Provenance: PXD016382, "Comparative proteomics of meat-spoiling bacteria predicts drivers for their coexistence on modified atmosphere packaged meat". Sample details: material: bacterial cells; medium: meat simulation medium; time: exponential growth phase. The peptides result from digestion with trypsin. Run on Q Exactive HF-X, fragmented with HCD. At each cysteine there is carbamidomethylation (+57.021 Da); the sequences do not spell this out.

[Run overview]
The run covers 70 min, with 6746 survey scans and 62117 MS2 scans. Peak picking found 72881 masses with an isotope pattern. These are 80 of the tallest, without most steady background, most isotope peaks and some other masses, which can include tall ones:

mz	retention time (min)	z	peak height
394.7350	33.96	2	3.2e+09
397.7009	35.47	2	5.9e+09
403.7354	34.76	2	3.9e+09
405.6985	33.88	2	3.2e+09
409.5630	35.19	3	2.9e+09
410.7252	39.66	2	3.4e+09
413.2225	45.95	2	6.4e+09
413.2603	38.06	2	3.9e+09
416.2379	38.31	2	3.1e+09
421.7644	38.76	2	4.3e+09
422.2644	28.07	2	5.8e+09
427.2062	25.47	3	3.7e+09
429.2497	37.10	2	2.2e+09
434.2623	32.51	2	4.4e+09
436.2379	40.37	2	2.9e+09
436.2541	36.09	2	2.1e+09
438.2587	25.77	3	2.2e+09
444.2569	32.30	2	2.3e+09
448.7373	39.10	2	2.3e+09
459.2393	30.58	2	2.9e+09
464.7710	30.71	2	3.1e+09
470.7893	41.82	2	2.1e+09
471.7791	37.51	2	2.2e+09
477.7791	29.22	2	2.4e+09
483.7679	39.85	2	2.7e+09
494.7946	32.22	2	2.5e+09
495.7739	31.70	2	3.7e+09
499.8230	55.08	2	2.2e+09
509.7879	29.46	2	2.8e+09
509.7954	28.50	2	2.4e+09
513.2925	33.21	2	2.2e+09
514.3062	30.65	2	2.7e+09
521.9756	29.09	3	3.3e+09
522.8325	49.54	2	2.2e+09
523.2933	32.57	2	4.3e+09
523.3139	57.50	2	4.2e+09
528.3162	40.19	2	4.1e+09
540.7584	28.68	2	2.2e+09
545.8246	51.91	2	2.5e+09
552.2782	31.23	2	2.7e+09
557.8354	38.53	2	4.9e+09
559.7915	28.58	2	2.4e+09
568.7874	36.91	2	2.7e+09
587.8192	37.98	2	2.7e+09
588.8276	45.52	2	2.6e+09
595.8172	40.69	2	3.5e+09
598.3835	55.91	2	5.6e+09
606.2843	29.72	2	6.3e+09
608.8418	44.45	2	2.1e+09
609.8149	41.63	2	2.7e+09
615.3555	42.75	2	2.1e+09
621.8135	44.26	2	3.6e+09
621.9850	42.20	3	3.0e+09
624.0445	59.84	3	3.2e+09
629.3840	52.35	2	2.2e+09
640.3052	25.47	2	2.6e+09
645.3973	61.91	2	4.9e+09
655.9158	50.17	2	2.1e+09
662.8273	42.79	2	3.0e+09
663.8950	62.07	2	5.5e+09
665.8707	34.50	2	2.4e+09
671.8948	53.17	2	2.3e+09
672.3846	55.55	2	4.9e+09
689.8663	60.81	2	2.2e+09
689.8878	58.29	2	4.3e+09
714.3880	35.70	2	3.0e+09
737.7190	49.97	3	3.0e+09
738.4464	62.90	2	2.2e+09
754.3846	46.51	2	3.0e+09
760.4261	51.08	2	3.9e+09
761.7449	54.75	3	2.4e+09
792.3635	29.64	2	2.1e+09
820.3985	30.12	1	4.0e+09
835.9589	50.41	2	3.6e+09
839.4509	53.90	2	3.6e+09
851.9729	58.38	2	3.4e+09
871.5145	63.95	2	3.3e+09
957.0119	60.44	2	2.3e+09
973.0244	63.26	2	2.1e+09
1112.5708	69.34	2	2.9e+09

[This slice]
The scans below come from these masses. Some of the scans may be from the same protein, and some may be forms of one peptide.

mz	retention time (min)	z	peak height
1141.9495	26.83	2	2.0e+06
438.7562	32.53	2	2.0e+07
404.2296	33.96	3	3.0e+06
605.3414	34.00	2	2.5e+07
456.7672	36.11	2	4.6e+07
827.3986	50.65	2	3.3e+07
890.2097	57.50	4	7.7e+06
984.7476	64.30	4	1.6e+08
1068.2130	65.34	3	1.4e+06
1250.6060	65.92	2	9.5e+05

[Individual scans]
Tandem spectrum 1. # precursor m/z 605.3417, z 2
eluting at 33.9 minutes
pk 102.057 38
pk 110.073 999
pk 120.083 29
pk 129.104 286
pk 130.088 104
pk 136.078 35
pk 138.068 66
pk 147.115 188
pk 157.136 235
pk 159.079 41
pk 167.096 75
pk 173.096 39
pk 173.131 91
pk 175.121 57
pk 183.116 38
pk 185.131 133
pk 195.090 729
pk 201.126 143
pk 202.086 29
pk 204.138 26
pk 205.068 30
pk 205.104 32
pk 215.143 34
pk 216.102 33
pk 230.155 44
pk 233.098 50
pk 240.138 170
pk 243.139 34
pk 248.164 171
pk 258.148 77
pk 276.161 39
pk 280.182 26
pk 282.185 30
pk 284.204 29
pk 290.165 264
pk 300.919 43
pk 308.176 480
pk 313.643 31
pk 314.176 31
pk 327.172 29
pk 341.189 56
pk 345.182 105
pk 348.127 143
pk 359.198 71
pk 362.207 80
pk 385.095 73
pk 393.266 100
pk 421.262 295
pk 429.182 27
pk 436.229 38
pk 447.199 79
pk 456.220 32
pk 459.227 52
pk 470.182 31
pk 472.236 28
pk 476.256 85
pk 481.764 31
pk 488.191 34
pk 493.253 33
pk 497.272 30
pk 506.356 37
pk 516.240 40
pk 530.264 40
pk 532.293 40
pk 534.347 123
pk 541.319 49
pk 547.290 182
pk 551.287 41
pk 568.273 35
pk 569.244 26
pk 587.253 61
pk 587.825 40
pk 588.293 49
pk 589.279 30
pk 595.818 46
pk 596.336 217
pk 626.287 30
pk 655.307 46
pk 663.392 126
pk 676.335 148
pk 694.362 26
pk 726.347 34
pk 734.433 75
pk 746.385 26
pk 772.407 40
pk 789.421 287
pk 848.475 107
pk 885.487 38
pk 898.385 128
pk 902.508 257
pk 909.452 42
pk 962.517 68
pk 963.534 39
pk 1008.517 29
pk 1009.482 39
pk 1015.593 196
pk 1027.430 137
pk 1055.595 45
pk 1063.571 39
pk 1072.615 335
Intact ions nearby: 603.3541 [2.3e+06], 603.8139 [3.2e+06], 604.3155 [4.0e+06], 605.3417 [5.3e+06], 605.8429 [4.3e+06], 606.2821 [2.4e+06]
Suggested sequence: HGLILEANNTK
P(correct): 0.99
Source protein: Reactive intermediate/imine deaminase (CKN69_06520, A0A7Z8D192)
Fragment ions: immonium E 102.057; immonium H 110.073; y1-18 129.104; y1-17 130.088; y1 147.115; a2 167.096; b2 195.090; int(LE-28) 215.143; int(NT) 216.102; y2-18 230.155; int(LE) 243.139; y2 248.164; a3 280.182; b3-18 290.165; b3 308.176; y3-17 345.182; y3 362.207; a4 393.266; b4 421.262; y4-17 459.227; y4 476.256; b9^2 481.764; a5 506.356; y5-17 530.264; b10^2 532.293; b5 534.347; y5 547.290; precursor-18^2 596.336; b6 663.392; y6 676.335; b7 734.433; y7 789.421; b8 848.475; y8-17 885.487; y8 902.508; b9 962.517; y9 1015.593; y10-17 1055.595; b10 1063.571; y10 1072.615
Probable co-eluting peptide: ALEGDASYEEK [z=2] - b2 185.131; y2 276.161; b3 314.176; y4 568.273; y5 655.307; y8 898.385; y9 1027.430

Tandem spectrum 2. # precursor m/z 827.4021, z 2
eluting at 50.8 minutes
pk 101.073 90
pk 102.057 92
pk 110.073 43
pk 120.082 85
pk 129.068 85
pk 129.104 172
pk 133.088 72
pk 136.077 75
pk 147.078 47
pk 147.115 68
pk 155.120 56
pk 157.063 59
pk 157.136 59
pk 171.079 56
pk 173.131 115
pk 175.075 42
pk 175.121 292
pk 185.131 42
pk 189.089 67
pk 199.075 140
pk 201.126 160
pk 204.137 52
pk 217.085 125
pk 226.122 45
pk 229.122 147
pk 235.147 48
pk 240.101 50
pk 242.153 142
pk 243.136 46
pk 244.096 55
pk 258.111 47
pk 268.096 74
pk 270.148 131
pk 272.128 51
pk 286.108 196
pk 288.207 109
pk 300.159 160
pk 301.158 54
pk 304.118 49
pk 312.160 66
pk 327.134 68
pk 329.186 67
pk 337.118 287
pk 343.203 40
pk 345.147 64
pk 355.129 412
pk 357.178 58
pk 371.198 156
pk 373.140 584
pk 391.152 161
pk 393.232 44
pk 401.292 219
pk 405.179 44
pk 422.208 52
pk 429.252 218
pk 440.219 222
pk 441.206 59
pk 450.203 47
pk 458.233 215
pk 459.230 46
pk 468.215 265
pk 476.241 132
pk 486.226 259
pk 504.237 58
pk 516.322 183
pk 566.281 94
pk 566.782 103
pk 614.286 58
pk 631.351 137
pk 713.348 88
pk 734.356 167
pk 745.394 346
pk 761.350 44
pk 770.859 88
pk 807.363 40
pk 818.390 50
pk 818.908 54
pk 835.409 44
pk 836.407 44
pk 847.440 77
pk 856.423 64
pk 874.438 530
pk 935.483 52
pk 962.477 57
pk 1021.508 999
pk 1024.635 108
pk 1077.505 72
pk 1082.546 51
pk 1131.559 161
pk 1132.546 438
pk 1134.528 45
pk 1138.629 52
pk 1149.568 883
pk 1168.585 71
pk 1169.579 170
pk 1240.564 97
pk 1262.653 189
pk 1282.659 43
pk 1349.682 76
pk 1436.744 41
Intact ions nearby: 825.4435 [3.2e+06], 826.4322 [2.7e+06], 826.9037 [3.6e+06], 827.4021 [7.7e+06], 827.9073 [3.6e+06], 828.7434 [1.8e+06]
Suggested sequence: not identified

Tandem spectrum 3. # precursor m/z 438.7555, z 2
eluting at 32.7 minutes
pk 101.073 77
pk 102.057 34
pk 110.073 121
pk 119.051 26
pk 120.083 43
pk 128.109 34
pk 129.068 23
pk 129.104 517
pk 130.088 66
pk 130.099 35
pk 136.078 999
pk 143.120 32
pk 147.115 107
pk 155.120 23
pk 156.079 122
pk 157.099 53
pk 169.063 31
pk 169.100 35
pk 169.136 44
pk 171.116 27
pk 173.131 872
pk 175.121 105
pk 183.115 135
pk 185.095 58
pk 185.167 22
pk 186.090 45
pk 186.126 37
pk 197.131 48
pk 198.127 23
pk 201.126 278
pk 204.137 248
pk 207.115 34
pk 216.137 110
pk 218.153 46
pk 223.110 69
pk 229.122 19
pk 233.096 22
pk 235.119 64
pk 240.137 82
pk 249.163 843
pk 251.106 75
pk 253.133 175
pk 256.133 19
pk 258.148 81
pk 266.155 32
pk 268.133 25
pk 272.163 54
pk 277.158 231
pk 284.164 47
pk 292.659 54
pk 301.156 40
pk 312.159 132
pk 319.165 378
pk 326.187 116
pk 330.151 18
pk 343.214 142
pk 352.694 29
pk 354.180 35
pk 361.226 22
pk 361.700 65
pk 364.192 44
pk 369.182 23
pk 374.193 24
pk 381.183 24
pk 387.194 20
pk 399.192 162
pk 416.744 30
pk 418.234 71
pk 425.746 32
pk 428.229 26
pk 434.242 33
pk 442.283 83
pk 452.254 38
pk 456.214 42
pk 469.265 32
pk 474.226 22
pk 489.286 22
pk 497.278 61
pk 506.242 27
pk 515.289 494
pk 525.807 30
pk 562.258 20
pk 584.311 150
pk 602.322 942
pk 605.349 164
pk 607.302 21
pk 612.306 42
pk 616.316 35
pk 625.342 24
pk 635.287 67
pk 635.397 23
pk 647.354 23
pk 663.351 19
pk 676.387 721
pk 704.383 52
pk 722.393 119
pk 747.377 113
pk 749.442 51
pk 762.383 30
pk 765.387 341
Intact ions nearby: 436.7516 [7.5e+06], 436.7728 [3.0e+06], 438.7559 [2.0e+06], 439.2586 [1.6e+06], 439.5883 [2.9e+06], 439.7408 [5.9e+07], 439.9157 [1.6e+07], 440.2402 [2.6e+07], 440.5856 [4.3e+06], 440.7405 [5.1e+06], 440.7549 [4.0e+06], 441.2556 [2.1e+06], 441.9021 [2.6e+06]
Suggested sequence: TVAYVPAR
P(correct): 0.98
Source protein: Reactive intermediate/imine deaminase (CKN69_06520, A0A7Z8D192)
Fragment ions: immonium Y 136.078; a2 173.131; y1 175.121; b2-18 183.115; b2 201.126; b3 272.163; y3-17 326.187; y3 343.214; y4 442.283; y5 605.349; y6 676.387

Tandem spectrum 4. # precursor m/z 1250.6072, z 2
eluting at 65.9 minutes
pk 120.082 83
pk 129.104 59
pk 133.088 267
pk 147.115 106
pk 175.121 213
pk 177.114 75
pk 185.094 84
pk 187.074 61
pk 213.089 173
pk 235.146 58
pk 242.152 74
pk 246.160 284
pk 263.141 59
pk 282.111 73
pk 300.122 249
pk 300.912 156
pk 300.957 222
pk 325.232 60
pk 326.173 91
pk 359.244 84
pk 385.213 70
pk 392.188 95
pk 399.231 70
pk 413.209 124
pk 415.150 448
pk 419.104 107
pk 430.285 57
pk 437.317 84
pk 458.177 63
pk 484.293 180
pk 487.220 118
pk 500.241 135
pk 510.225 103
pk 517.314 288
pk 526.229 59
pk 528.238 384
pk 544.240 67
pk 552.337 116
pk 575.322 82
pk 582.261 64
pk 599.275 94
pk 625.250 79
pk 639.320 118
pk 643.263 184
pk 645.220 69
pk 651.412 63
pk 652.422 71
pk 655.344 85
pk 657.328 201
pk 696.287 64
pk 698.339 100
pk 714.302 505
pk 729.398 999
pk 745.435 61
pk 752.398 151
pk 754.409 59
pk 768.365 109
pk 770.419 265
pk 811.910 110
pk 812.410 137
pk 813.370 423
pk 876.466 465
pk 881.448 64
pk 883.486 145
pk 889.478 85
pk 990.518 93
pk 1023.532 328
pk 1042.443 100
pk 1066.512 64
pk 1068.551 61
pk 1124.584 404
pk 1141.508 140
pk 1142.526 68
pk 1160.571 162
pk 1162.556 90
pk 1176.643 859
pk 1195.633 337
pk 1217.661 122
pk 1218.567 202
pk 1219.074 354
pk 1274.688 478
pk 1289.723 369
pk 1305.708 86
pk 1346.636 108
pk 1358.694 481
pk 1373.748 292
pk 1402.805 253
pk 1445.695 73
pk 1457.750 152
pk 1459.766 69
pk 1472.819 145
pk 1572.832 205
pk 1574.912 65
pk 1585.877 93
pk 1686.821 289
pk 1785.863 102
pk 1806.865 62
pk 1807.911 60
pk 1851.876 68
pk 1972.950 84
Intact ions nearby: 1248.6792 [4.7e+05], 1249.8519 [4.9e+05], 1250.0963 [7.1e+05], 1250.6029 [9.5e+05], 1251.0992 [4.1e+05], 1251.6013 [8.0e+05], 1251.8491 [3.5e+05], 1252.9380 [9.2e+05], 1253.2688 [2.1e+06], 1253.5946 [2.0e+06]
Suggested sequence: DPSDIDAVNDVYATFFPDSAIAR selected as M+1
P(correct): 0.99
Source protein: Reactive intermediate/imine deaminase (CKN69_06520, A0A7Z8D192)
Fragment ions: immonium F 120.082; y1 175.121; a2 185.094; int(DA) 187.074; b2 213.089; int(VY-28) 235.146; y2 246.160; int(VY) 263.141; b3-18 282.111; b3 300.122; y3 359.244; int(IDAV) 399.231; int(PSDI) 413.209; b4 415.150; y4 430.285; a5 500.241; b5-18 510.225; y5 517.314; b5 528.238; int(PSDIDA) 599.275; b6-18 625.250; b6 643.263; b7-18 696.287; b7 714.302; y7 729.398; b8 813.370; y8 876.466; y9 1023.532; b10 1042.443; y10 1124.584; b11 1141.508; y11 1195.633; y12 1358.694; y13 1457.750; y15 1686.821

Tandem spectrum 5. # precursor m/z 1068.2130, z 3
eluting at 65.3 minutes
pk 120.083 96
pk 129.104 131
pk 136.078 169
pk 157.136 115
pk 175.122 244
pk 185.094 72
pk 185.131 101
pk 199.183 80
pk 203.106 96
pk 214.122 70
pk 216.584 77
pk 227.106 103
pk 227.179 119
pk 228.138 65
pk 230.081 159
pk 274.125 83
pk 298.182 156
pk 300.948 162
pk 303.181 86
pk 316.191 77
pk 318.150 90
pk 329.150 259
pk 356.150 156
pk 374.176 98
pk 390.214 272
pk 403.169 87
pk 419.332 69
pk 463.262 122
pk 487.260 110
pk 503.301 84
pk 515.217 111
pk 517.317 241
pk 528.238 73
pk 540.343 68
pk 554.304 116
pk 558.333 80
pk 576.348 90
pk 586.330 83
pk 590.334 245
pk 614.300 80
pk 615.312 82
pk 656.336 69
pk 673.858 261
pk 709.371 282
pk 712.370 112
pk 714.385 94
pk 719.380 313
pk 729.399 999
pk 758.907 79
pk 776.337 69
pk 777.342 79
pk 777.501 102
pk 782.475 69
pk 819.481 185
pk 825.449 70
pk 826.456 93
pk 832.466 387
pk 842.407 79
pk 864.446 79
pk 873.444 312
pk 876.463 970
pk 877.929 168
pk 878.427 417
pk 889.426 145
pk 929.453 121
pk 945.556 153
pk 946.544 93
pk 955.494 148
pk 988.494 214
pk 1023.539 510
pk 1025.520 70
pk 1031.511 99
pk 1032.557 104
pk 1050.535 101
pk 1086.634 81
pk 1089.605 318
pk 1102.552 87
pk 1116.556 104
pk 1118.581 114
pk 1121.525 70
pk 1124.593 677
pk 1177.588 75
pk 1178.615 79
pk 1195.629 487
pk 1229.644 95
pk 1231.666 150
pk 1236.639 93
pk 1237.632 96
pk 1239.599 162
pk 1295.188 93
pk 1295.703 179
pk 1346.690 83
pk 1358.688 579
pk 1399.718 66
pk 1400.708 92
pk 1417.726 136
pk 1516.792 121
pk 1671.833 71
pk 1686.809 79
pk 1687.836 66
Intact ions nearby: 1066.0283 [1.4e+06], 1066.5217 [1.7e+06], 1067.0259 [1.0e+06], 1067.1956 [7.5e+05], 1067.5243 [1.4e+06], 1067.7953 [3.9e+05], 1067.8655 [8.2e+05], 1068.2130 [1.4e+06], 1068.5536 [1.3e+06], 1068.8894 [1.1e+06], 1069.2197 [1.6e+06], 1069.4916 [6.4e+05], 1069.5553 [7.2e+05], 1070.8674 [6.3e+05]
Suggested sequence: TTLFLKDPSDIDAVNDVYATFFPDSAIAR
P(correct): 0.99
Source protein: Reactive intermediate/imine deaminase (CKN69_06520, A0A7Z8D192)
Fragment ions: immonium F 120.083; immonium Y 136.078; int(AI-28) 157.136; y1 175.122; b2-18 185.094; int(AI) 185.131; b2 203.106; int(VN) 214.122; int(ND) 230.081; b3-18 298.182; b3 316.191; int(VND) 329.150; b4 463.262; y5 517.317; int(PSDID) 528.238; b5-18 558.333; b5 576.348; y6-17 615.312; b12^2 673.858; b13^2 709.371; y7-17 712.370; y7 729.399; b14^2 758.907; b7 819.481; b16-18^2 864.446; b16^2 873.444; y8 876.463; y9 1023.539; b19-17^2 1031.511; b10 1118.581; y10 1124.593; y11-17 1178.615; y11 1195.629; b11 1231.666; b22^2 1237.632; b12 1346.690; y12 1358.688; b13-18 1399.718; b13-17 1400.708; b13 1417.726; b14 1516.792; y15 1686.809

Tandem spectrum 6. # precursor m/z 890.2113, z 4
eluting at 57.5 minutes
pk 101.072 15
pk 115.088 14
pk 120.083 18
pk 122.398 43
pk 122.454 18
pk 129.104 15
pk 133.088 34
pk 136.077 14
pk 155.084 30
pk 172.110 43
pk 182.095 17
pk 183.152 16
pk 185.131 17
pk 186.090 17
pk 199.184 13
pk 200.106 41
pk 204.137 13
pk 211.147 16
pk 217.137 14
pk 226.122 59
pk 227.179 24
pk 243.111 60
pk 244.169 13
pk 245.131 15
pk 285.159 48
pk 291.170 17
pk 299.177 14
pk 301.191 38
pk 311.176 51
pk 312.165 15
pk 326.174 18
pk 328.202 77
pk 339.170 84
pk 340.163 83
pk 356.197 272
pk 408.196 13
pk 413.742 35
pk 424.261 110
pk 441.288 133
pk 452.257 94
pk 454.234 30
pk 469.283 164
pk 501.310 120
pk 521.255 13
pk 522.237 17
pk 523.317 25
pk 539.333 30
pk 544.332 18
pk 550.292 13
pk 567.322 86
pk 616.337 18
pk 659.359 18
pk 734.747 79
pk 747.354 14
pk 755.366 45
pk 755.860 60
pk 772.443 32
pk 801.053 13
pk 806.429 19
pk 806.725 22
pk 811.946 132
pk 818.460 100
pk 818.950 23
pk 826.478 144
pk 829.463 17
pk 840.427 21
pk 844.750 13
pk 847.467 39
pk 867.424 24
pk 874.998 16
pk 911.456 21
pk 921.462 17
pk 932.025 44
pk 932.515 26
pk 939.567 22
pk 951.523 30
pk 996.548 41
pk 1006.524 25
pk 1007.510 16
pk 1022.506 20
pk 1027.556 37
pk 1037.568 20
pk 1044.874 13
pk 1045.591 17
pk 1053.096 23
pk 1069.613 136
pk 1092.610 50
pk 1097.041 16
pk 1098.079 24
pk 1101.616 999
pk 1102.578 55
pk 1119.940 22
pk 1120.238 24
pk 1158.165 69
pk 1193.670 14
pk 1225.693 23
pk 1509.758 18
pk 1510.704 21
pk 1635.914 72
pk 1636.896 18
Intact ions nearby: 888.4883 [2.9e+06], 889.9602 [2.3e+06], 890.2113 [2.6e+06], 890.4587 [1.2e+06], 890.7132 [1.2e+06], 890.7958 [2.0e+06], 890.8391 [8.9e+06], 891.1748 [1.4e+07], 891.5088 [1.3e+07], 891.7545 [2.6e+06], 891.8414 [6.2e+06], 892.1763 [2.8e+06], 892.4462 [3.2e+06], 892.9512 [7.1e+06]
Suggested sequence: QAPQNPFYSQTVAFSHYNHLSAQLPIDPLSGK selected as M+2
P(correct): 0.85
Source protein: Reactive intermediate/imine deaminase (CKN69_06520, A0A7Z8D192)
Fragment ions: a1 101.072; immonium F 120.083; y1-18 129.104; immonium Y 136.077; a2 172.110; b2-18 182.095; b2 200.106; y2 204.137; y3 291.170; b4-17 408.196; y8^2 413.742; y5 501.310; b5-18 521.255; b5-17 522.237; y6 616.337; b21^3 806.725; y8 826.478; y9 939.567; y27^3 1006.524; y20^2 1098.079; y12 1225.693

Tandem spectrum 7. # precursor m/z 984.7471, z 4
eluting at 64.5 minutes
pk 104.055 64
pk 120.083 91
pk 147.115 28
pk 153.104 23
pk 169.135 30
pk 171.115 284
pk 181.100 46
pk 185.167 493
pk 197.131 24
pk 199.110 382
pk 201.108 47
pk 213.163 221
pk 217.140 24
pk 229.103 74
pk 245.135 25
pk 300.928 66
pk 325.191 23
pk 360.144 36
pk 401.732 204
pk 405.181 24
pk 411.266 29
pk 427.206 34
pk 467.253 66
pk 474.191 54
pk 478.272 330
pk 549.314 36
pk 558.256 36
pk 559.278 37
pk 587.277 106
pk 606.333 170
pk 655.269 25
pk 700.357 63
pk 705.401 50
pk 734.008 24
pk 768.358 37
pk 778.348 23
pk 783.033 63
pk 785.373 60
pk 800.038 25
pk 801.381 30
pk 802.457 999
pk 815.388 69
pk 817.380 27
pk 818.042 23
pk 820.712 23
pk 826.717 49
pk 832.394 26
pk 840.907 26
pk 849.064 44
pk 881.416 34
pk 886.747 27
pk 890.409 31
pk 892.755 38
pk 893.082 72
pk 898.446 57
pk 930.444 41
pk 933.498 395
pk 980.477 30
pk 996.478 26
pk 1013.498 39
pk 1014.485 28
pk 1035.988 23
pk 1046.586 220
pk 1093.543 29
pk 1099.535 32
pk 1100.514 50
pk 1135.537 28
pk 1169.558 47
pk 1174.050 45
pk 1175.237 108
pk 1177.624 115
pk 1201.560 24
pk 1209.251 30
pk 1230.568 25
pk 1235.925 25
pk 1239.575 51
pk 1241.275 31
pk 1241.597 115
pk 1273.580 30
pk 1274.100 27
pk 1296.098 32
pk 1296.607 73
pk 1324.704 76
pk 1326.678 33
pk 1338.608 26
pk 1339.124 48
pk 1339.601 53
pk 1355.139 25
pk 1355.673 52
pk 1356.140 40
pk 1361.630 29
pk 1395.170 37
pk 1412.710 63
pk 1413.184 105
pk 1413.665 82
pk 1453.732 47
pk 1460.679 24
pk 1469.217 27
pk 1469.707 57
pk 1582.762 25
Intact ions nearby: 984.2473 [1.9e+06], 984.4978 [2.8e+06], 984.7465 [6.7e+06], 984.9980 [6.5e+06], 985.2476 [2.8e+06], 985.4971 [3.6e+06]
Suggested sequence: VLPVPM(ox)M(ox)NIINGGSHADNSIDFQEFMIMPVGAPSFK
P(correct): 0.90
Source protein: Enolase (eno, A0A1D2K5L8, Brochothrix thermosphacta)
Fragment ions: immonium M 104.055; immonium F 120.083; y1 147.115; int(PV-28) 169.135; a2 185.167; int(PV) 197.131; int(MP-28) 201.108; b2 213.163; int(MI-28) 217.140; int(MP) 229.103; int(MI) 245.135; int(PVGA) 325.191; y8^2 401.732; int(FQE) 405.181; y9^2 467.253; y4 478.272; y5 549.314; y6 606.333; y7 705.401; y8 802.457; y9 933.498; precursor-17^4 980.477; y10 1046.586; b22-17^2 1169.558; y11 1177.624; y12 1324.704; y13 1453.732

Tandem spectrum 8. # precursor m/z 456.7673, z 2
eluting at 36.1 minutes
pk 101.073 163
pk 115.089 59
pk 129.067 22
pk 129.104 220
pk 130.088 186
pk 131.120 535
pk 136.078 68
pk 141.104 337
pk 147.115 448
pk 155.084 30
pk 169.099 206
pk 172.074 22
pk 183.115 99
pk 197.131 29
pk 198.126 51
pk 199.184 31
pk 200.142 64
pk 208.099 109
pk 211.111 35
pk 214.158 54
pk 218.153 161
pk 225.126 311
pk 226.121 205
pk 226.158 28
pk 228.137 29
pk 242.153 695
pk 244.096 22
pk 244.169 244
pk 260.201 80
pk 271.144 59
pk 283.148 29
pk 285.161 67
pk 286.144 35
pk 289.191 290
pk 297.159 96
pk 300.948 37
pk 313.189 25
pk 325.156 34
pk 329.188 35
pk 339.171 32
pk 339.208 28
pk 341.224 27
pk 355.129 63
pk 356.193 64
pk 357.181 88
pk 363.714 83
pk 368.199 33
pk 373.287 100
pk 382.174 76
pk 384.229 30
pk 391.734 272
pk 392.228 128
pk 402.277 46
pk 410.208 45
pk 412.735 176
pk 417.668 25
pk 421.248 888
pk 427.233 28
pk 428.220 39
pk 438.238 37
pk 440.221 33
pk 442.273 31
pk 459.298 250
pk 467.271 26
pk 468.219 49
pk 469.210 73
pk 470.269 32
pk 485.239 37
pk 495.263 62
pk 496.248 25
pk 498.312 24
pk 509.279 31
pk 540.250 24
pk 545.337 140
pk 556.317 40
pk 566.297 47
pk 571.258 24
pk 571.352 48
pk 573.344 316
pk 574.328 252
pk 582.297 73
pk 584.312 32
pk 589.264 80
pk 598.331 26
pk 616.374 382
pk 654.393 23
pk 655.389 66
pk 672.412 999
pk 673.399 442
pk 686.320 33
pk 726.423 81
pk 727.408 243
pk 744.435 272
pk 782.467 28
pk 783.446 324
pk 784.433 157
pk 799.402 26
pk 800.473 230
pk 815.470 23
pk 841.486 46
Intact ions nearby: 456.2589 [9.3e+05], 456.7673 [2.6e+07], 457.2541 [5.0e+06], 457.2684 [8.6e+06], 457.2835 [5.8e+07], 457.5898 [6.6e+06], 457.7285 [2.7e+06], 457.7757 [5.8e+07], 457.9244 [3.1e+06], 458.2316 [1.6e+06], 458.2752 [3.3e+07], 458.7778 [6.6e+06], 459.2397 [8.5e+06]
Suggested sequence: APQAGDLIK
P(correct): 0.99
Source protein: Reactive intermediate/imine deaminase (CKN69_06520, A0A7Z8D192)
Fragment ions: immonium Q 101.073; y1-18 129.104; y1-17 130.088; a2 141.104; y1 147.115; b2 169.099; int(AGD) 244.096; y2 260.201; int(GDL) 286.144; b3 297.159; int(AGDL) 357.181; y7-18^2 363.714; b4 368.199; y3 373.287; y8-17^2 412.735; y8^2 421.248; int(PQAGD) 469.210; b6 540.250; y5 545.337; int(PQAGDL) 582.297; y6 616.374; y7-18 726.423; y7-17 727.408; y7 744.435; y8 841.486
Probable co-eluting peptide: IQVNGLAAK [z=2] - y2 218.153; b2 242.153; y3 289.191; b3 341.224; y4 402.277; y5 459.298; y6 573.344; y7 672.412; y8 800.473

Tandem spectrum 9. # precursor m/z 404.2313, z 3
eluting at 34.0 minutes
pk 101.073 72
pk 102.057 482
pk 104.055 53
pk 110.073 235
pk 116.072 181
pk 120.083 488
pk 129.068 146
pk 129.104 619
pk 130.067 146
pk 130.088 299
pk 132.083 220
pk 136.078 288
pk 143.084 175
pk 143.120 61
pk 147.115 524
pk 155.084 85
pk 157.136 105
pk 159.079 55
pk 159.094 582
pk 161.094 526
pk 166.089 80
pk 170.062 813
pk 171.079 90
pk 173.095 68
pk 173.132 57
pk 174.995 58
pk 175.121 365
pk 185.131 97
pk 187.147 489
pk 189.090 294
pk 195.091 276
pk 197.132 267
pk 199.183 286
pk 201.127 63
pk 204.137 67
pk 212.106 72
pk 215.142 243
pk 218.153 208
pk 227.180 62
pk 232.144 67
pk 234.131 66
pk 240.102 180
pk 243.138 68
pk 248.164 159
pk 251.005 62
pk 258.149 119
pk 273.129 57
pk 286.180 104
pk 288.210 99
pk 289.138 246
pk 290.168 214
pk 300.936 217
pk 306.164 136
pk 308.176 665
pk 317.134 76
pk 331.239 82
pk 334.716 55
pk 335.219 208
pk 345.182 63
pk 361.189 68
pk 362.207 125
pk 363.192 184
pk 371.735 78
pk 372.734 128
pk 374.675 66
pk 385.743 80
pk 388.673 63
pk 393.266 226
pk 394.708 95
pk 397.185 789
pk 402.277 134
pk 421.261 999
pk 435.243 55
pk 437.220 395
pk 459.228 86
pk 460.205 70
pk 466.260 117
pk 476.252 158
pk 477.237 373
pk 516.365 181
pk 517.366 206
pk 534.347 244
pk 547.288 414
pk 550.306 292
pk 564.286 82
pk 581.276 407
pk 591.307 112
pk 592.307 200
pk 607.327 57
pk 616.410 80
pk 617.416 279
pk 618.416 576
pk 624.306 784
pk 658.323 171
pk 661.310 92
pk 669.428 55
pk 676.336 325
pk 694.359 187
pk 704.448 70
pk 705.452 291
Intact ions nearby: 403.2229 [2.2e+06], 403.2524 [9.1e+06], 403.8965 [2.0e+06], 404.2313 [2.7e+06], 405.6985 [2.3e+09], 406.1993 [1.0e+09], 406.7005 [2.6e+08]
Suggested sequence: HGLILEANNTK selected as M+1
P(correct): 0.99
Source protein: Reactive intermediate/imine deaminase (CKN69_06520, A0A7Z8D192)
Fragment ions: immonium E 102.057; immonium H 110.073; y2-17^2 116.072; y1-18 129.104; y1-17 130.088; y1 147.115; y3-17^2 173.095; b2 195.091; y2 248.164; b3-18 290.168; b3 308.176; y3-17 345.182; y3 362.207; a4 393.266; b4 421.261; y4-17 459.228; y4 476.252; b5 534.347; y5 547.288; y6-18 658.323; y6 676.336

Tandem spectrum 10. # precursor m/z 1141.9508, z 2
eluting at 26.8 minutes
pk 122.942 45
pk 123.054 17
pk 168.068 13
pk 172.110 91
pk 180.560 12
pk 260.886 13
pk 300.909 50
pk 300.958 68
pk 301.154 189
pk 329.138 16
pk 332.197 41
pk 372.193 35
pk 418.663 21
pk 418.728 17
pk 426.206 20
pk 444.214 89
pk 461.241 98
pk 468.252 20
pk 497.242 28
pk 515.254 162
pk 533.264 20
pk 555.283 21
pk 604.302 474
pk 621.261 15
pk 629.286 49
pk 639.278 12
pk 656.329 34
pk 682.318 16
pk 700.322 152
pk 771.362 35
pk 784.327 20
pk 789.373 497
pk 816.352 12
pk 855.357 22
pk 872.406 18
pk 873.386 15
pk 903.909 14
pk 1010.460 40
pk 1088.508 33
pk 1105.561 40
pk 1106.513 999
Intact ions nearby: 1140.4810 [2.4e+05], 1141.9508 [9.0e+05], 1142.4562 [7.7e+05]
Suggested sequence: not identified

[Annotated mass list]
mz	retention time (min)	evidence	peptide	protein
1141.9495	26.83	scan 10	no label	-
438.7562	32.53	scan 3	TVAYVPAR	Reactive intermediate/imine deaminase (A0A7Z8D192)
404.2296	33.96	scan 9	HGLILEANNTK selected as M+1	Reactive intermediate/imine deaminase (A0A7Z8D192)
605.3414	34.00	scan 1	HGLILEANNTK	Reactive intermediate/imine deaminase (A0A7Z8D192)
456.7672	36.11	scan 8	APQAGDLIK	Reactive intermediate/imine deaminase (A0A7Z8D192)
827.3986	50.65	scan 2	no label	-
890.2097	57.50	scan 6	QAPQNPFYSQTVAFSHYNHLSAQLPIDPLSGK selected as M+2	Reactive intermediate/imine deaminase (A0A7Z8D192)
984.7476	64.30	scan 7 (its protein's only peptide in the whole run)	VLPVPM(ox)M(ox)NIINGGSHADNSIDFQEFMIMPVGAPSFK	eno (rests on one peptide)
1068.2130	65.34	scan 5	TTLFLKDPSDIDAVNDVYATFFPDSAIAR	Reactive intermediate/imine deaminase (A0A7Z8D192)
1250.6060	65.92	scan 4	DPSDIDAVNDVYATFFPDSAIAR selected as M+1	Reactive intermediate/imine deaminase (A0A7Z8D192)

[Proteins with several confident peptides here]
- Scans 1, 3, 4, 5, 6, 8 and 9: 6 peptides of Reactive intermediate/imine deaminase (CKN69_06520, A0A7Z8D192). These scans cover residues 14-45, 137-145, 217-253 and 288-298 of its 423 residues.